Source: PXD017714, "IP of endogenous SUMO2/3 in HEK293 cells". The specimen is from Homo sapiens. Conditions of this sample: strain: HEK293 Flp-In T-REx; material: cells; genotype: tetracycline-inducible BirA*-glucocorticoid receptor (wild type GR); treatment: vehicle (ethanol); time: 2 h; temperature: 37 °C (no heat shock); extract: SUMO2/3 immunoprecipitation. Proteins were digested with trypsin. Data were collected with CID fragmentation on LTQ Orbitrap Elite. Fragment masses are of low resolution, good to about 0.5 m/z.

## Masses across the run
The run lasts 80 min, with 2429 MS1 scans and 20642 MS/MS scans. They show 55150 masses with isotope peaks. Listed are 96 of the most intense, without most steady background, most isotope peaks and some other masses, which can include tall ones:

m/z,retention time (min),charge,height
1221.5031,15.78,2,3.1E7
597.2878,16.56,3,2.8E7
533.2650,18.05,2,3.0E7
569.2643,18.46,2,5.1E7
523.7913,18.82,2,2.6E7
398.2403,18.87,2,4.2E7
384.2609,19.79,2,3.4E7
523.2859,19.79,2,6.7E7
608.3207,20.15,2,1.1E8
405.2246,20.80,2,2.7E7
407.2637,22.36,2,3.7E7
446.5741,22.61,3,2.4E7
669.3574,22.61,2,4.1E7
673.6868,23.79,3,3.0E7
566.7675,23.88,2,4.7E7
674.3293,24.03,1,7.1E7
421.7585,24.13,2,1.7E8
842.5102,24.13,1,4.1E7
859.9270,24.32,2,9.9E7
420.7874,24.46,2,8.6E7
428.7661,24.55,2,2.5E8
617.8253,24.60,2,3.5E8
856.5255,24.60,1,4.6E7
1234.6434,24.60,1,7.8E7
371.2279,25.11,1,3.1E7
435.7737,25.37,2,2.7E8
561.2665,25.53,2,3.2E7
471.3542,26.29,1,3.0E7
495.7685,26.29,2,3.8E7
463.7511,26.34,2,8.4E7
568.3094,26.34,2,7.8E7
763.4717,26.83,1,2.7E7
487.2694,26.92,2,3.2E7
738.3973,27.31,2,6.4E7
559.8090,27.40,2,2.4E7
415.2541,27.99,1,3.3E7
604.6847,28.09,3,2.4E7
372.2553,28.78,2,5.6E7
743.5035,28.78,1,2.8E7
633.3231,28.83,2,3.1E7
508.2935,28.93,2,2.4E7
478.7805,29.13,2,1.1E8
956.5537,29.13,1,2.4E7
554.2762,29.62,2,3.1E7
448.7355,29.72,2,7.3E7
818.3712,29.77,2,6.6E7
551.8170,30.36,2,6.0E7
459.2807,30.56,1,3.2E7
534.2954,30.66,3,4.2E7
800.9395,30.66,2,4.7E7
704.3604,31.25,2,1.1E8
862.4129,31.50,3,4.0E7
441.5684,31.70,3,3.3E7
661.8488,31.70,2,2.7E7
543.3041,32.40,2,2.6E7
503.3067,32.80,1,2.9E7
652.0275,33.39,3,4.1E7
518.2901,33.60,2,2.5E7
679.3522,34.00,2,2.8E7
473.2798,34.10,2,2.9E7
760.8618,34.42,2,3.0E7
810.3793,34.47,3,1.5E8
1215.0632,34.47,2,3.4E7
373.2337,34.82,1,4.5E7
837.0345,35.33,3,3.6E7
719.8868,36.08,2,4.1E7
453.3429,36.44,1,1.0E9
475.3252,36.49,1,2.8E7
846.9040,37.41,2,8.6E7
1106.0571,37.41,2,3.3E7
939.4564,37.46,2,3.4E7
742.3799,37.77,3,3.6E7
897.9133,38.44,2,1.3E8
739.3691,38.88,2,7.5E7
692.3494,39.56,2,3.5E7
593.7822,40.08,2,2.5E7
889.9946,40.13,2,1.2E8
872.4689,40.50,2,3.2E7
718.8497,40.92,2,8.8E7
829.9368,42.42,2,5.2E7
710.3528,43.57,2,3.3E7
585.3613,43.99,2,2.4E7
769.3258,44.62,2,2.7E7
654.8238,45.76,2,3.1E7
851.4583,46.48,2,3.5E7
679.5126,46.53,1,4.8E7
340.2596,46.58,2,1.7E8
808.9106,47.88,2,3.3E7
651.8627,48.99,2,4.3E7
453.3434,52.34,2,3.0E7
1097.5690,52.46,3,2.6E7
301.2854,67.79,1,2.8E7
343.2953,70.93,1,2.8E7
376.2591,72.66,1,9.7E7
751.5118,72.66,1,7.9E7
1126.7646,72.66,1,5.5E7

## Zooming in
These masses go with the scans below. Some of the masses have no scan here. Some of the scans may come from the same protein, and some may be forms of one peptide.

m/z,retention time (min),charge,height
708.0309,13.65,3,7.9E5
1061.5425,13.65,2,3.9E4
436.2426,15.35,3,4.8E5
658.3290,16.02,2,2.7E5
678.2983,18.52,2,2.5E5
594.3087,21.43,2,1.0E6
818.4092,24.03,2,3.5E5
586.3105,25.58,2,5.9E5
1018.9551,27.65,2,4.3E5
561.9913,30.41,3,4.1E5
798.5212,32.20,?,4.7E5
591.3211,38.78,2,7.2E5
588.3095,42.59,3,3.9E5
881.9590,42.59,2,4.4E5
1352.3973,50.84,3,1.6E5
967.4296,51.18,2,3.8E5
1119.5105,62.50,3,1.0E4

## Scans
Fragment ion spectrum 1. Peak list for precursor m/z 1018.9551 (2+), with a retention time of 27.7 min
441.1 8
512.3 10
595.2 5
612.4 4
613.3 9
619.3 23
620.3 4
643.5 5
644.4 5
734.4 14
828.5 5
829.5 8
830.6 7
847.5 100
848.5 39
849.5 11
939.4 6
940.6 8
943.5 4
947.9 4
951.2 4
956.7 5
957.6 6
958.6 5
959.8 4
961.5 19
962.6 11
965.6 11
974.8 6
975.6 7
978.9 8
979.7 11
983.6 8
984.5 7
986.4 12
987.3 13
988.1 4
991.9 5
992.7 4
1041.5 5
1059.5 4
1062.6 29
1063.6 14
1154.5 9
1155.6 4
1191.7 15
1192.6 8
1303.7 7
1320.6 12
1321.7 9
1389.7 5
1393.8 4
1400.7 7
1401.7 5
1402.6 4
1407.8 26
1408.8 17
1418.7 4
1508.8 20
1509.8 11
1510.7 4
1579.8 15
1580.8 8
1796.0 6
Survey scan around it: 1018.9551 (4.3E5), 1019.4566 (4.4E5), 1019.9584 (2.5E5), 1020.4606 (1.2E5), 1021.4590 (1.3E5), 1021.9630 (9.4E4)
Peaks accounted for: 441.1 is b5-NH3; 512.3 is b6-NH3; 612.4 is b7-H2O; 613.3 is b7-NH3; 619.3 is y5; 620.3 is y5 M+1; 734.4 is y6; 828.5 is b9-H2O; 829.5 is b9-NH3; 848.5 is y7; 849.5 is y7 M+1; 943.5 is y8-H2O; 957.6 is b10-H2O; 961.5 is y8; 962.6 is y8 M+1; 975.6 is b10; 1059.5 is b11-NH3; 1062.6 is y9; 1063.6 is y9 M+1; 1191.7 is y10; 1192.6 is y10 M+1; 1320.6 is y11; 1321.7 is y11 M+1; 1389.7 is y12-H2O; 1400.7 is b14-H2O; 1407.8 is y12; 1408.8 is y12 M+1; 1418.7 is b14; 1508.8 is y13; 1509.8 is y13 M+1; 1579.8 is y14; 1580.8 is y14 M+1
Leading candidate: QNSGAATSEETLNDSLEDR
P(correct): 99%
Close rivals: nothing close
From: MAX gene-associated protein (MGA, Q8IWI9)

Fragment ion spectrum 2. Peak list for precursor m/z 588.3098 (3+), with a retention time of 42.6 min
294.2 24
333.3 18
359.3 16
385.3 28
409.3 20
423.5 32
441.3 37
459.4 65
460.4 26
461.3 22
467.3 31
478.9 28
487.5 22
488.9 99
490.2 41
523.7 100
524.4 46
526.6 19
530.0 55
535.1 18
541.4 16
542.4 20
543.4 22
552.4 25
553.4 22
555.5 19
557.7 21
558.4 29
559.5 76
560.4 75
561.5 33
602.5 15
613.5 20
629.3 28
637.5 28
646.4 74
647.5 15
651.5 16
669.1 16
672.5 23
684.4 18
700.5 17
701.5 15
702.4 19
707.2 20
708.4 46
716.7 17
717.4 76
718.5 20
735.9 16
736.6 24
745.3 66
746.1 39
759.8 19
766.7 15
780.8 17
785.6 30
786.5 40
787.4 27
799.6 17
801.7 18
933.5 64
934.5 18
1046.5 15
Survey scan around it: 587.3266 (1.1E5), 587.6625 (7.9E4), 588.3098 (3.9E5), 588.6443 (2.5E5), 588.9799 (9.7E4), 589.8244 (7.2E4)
Peaks accounted for: 333.3 is y3; 359.3 is y7++; 461.3 is y4; 467.3 is b8++; 523.7 is b9++; 542.4 is b5-H2O; 558.4 is y5-NH3; 559.5 is b10++; 602.5 is y11++; 646.4 is y6; 647.5 is y6 M+1; 717.4 is y7; 718.5 is y7 M+1; 786.5 is b7; 933.5 is b8; 934.5 is b8 M+1; 1046.5 is b9
Leading candidate: PSVYIPEFIAANQSAR
P(correct): 90%
Close rivals: nothing close
From: Inositol-3-phosphate synthase 1 (ISYNA1, Q9NPH2)

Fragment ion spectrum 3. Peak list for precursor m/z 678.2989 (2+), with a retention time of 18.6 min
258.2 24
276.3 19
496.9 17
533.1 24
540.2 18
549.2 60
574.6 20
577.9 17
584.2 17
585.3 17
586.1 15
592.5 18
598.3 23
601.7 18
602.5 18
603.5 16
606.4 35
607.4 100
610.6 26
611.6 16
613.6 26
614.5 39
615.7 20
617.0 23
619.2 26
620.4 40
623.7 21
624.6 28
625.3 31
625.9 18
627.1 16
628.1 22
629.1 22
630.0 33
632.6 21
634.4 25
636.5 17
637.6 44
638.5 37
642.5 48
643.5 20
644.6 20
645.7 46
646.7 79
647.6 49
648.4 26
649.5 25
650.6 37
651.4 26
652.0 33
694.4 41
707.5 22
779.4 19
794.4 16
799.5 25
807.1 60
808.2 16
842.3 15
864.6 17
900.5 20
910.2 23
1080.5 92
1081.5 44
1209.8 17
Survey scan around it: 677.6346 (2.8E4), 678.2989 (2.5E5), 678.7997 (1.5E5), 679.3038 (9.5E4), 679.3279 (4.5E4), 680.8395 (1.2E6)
Peaks accounted for: 258.2 is y2-H2O; 276.3 is y2; 540.2 is b5-NH3; 549.2 is y5; 574.6 is y10++; 694.4 is b6; 799.5 is y7; 900.5 is y8; 1080.5 is b10; 1081.5 is b10 M+1
Leading candidate: (pyro)-QPSC(cam)THISADEK
P(correct): 99%
Close rivals: nothing close
From: MAX gene-associated protein (MGA, Q8IWI9)

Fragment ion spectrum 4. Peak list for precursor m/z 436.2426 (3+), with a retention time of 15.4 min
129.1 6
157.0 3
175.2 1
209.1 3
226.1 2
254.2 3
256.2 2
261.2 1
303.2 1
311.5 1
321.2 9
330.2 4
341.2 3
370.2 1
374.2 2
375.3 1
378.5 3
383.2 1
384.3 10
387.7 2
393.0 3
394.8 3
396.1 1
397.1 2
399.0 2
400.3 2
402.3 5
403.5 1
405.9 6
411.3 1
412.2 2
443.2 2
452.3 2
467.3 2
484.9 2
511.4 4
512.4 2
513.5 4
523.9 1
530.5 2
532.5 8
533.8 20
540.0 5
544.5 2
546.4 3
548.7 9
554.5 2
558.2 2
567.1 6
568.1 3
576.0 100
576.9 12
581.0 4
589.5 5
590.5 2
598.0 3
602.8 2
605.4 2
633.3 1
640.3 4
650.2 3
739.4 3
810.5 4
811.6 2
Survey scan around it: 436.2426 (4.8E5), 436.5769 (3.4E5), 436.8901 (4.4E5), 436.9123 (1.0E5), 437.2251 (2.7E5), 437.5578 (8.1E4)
Peaks accounted for: 129.1 is y1-H2O; 321.2 is b6-H2O++; 330.2 is b6++; 374.2 is b3; 467.3 is y8++
Leading candidate: QNMDLGFKLLK
P(correct): 60%
Close rivals: nothing close
From: Serpin A12 (SERPINA12, Q8IW75), if the peptide is right

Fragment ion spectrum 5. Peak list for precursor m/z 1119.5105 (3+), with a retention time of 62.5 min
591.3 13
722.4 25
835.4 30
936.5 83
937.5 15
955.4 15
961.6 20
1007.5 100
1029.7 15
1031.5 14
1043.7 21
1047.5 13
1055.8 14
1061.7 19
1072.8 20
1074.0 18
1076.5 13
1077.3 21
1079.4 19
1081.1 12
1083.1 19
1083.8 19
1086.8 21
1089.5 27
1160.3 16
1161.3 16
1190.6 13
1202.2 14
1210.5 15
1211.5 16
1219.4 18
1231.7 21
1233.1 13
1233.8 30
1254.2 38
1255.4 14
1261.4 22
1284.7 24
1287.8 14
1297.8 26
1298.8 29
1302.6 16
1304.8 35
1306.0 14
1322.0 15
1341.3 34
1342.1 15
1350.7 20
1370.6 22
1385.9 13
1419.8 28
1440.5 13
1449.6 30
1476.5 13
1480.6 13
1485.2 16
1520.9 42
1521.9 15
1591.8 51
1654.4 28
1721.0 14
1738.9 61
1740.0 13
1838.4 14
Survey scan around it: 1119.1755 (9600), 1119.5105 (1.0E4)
Peaks accounted for: nothing assigned
Leading candidate: no confident match

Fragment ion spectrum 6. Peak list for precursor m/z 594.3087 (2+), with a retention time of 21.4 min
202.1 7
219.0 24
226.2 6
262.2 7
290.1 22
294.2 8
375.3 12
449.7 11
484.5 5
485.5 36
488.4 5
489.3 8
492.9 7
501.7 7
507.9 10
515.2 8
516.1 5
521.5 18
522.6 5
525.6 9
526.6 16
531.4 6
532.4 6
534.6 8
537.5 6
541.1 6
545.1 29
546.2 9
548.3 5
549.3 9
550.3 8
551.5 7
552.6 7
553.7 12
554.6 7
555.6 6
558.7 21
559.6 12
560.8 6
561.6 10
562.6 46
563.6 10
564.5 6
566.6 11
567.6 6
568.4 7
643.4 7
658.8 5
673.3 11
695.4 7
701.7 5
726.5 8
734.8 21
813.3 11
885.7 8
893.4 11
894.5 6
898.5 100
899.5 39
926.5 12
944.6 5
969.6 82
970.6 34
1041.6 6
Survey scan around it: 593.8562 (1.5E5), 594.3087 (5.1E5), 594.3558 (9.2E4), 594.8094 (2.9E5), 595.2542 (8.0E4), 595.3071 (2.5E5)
Peaks accounted for: 219.0 is b2; 290.1 is b3; 375.3 is y3; 449.7 is y8++; 485.5 is y9++; 488.4 is y4; 515.2 is b5; 545.1 is y5; 546.2 is y5 M+1; 558.7 is y10++; 643.4 is b6; 673.3 is y6; 813.3 is b8; 898.5 is y8; 899.5 is y8 M+1; 926.5 is b9; 969.6 is y9; 970.6 is y9 M+1; 1041.6 is b10
Leading candidate: AM(ox)APQQGLLDK
P(correct): 99%
Close rivals: nothing close
From: Zinc finger MYM-type protein 4 (ZMYM4, Q5VZL5)

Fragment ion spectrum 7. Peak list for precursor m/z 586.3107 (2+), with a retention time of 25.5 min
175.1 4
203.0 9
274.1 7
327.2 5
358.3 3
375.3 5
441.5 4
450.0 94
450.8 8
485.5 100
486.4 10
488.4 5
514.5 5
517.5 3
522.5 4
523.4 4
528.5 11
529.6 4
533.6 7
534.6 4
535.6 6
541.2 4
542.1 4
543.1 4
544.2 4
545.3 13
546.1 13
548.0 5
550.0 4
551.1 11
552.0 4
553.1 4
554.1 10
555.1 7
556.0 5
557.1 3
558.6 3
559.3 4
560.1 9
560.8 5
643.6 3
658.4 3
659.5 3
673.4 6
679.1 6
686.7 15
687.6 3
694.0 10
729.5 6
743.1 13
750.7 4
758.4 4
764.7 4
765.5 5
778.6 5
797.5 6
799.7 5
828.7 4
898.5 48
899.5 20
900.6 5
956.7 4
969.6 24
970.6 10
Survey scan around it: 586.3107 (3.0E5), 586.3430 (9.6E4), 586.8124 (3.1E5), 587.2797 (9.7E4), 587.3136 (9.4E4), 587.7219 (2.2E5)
Relative to scan 6, this peptide measures about 16.00 Da lighter. Recurring here: that scan's y3, y4, y5, y6, y8, y8++, y9 and y9++. Moved by the same mass, divided by the ion's charge: that scan's b2 to 203.0, b3 to 274.1, b8 to 797.5, y10++ to 551.1.
Peaks accounted for: 175.1 is a2; 203.0 is b2; 274.1 is b3; 358.3 is y3-NH3; 375.3 is y3; 450.0 is y8++; 485.5 is y9++; 488.4 is y4; 545.3 is y5; 551.1 is y10++; 673.4 is y6; 797.5 is b8; 898.5 is y8; 899.5 is y8 M+1; 969.6 is y9; 970.6 is y9 M+1
Leading candidate: AMAPQQGLLDK
P(correct): 99%
Close rivals: nothing close
From: Zinc finger MYM-type protein 4 (ZMYM4, Q5VZL5)

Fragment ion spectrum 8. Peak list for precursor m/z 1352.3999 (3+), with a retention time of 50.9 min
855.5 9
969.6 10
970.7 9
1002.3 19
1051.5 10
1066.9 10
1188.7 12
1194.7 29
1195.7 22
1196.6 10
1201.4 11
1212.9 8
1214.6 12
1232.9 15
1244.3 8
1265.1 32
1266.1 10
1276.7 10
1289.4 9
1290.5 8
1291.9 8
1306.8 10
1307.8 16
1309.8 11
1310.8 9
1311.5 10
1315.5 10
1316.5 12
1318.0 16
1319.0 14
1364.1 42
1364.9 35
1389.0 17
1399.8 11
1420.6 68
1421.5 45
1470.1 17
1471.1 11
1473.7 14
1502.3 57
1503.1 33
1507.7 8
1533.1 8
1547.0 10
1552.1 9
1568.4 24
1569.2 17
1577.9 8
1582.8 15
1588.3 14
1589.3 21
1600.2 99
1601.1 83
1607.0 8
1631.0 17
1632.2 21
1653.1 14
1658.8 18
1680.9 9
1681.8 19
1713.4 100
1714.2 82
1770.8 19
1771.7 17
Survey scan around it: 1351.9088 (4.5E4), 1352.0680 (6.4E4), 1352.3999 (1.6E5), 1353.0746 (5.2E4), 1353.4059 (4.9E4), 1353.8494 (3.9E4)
Peaks accounted for: 969.6 is y9; 1002.3 is y18++; 1051.5 is b10; 1066.9 is y19++ or y29+++; 1194.7 is y11; 1195.7 is y11 M+1; 1214.6 is b11; 1265.1 is y23++; 1307.8 is y12; 1315.5 is y24++; 1364.1 is y25++; 1420.6 is y26++ or y13; 1502.3 is y27++; 1507.7 is b14-H2O; 1600.2 is y29++; 1631.0 is y15; 1632.2 is y15 M+1; 1713.4 is y31++; 1770.8 is y32++
Leading candidate: VEGEVDPEPVYIPTPSVIEPM(ox)KPLLLPQPEVLSPTVK isolated at M+2
P(correct): 55%
Close rivals: VEGEVDPEPVYIPTPSVIEPM(ox)KPLLLPQ(deam)PEVLSPTVK isolated at M+1 - 30%
From: MAX gene-associated protein (MGA, Q8IWI9)

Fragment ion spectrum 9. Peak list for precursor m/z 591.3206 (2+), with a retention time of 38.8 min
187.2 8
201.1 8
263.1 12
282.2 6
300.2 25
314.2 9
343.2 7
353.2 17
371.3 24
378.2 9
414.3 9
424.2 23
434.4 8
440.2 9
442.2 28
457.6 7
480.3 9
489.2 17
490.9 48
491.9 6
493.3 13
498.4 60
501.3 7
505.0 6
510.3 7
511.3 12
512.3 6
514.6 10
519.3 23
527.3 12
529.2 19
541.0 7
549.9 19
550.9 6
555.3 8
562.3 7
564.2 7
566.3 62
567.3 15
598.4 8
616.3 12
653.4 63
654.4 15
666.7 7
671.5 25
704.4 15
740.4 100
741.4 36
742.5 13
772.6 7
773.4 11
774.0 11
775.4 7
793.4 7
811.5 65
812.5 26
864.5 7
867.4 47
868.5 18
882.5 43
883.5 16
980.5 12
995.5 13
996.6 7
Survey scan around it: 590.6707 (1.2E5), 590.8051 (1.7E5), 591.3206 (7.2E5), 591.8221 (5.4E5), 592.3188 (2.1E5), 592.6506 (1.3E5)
Peaks accounted for: 187.2 is b2; 282.2 is b3-H2O; 300.2 is b3; 343.2 is a4; 353.2 is b4-H2O; 371.3 is b4; 414.3 is a5; 442.2 is b5; 498.4 is y9++; 501.3 is a6; 511.3 is b6-H2O; 529.2 is b6; 566.3 is y4; 567.3 is y4 M+1; 598.4 is b7-H2O; 616.3 is b7; 653.4 is y5; 654.4 is y5 M+1; 740.4 is y6; 741.4 is y6 M+1; 793.4 is y7-H2O; 811.5 is y7; 812.5 is y7 M+1; 864.5 is y8-H2O; 882.5 is y8; 883.5 is y8 M+1; 995.5 is y9; 996.6 is y9 M+1
Leading candidate: SVLAASSPFFR
P(correct): 99%
Close rivals: nothing close
From: Zinc finger and BTB domain-containing protein 4 (ZBTB4, Q9P1Z0)

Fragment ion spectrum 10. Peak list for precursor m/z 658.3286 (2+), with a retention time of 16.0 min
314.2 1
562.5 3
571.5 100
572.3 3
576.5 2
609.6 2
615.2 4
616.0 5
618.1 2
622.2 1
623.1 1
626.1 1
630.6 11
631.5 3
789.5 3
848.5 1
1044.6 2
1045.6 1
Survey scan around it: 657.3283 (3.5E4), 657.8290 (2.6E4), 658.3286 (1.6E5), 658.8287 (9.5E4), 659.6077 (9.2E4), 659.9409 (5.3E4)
Peaks accounted for: 562.5 is y12-H2O++; 571.5 is y12++; 615.2 is y13++; 618.1 is y6; 789.5 is y8; 1044.6 is y11; 1045.6 is y11 M+1
Leading candidate: SSPPSAGNSPSSLK
P(correct): 90%
Close rivals: nothing close
From: Krueppel-like factor 3 (KLF3, P57682)

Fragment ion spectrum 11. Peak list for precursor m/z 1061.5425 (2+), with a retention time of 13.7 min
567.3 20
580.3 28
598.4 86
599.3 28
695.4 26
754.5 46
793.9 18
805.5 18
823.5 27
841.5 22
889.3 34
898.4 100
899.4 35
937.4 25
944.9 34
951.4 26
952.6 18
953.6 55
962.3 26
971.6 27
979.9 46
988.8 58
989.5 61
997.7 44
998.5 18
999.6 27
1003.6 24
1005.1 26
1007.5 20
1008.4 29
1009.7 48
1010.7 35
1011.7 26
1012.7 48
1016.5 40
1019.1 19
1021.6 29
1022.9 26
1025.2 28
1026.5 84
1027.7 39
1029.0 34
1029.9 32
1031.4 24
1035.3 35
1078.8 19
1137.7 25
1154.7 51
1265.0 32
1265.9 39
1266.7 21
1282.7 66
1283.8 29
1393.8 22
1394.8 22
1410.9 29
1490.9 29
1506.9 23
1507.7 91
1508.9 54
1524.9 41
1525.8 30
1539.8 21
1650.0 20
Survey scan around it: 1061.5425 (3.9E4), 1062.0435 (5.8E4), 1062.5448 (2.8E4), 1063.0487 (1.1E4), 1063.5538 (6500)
Peaks accounted for: 567.3 is b5-NH3; 580.3 is y6-H2O; 598.4 is y6; 599.3 is y6 M+1; 695.4 is b6-NH3; 754.5 is y7; 823.5 is y8-H2O or b7-NH3; 841.5 is y8; 898.4 is y9; 899.4 is y9 M+1; 951.4 is b8-NH3; 952.6 is b8-NH3 M+1; 962.3 is y17++; 997.7 is y18++; 1026.5 is y10; 1027.7 is y10 M+1; 1137.7 is y11-NH3; 1154.7 is y11; 1282.7 is y12; 1283.8 is y12 M+1; 1393.8 is y13-NH3; 1394.8 is y13-NH3 M+1; 1410.9 is y13; 1507.7 is b13-NH3; 1508.9 is b13-NH3 M+1; 1524.9 is b13; 1525.8 is b13 M+1
Leading candidate: QAQQQQQQQQGSRPPGLSK
P(correct): 99%
Close rivals: nothing close
From: MAX gene-associated protein (MGA, Q8IWI9)

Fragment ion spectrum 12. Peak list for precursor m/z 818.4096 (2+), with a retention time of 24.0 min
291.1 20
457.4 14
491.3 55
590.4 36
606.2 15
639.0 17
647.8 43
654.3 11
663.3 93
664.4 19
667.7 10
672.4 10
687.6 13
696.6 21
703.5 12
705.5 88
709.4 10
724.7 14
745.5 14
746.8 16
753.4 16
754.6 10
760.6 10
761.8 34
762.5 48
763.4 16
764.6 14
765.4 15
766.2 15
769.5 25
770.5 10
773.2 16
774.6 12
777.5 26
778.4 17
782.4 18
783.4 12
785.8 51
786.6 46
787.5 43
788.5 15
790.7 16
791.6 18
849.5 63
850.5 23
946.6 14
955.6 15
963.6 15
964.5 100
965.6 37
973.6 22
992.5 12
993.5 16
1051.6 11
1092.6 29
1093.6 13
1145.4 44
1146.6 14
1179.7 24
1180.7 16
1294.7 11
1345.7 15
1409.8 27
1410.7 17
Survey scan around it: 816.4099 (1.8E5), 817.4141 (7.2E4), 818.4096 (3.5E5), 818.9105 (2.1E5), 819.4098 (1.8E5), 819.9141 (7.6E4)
Peaks accounted for: 291.1 is y3; 457.4 is b4; 491.3 is y5; 590.4 is y12++; 606.2 is y6; 647.8 is y13++; 654.3 is b6-H2O; 663.3 is y7; 664.4 is y7 M+1; 672.4 is b6; 705.5 is y14++; 761.8 is y15++; 762.5 is y8; 763.4 is y8 M+1; 769.5 is b7-H2O; 849.5 is y9; 850.5 is y9 M+1; 955.6 is b9-H2O; 964.5 is y10; 965.6 is y10 M+1; 973.6 is b9; 1092.6 is y11; 1093.6 is y11 M+1; 1179.7 is y12; 1180.7 is y12 M+1; 1294.7 is y13; 1345.7 is b13; 1409.8 is y14; 1410.7 is y14 M+1
Leading candidate: ILDDSKDSVGDSLSGK
P(correct): 99%
Close rivals: nothing close
From: MAX gene-associated protein (MGA, Q8IWI9)

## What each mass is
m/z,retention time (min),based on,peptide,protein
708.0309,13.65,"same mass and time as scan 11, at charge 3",QAQQQQQQQQGSRPPGLSK,MGA
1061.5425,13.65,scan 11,QAQQQQQQQQGSRPPGLSK,MGA
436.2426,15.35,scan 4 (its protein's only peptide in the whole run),QNMDLGFKLLK (uncertain),"SERPINA12, if the peptide is right (rests on one peptide)"
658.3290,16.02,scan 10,SSPPSAGNSPSSLK,KLF3
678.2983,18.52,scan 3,(pyro)-QPSC(cam)THISADEK,MGA
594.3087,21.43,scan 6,AM(ox)APQQGLLDK,ZMYM4
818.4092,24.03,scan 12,ILDDSKDSVGDSLSGK,MGA
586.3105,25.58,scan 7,AMAPQQGLLDK,ZMYM4
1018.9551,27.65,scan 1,QNSGAATSEETLNDSLEDR,MGA
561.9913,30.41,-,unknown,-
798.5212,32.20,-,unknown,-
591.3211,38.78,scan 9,SVLAASSPFFR,ZBTB4
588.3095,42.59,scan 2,PSVYIPEFIAANQSAR,ISYNA1
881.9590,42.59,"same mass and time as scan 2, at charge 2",PSVYIPEFIAANQSAR,ISYNA1
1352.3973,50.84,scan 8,VEGEVDPEPVYIPTPSVIEPM(ox)KPLLLPQPEVLSPTVK isolated at M+2 (uncertain),MGA
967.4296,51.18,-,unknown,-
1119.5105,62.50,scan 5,unknown,-

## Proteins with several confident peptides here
- Scans 1, 3, 8, 11 and 12: 5 peptides of MAX gene-associated protein (MGA, Q8IWI9). These scans cover residues 565-580, 972-990, 1163-1199, 2010-2028 and 2379-2390 of its 3065 residues.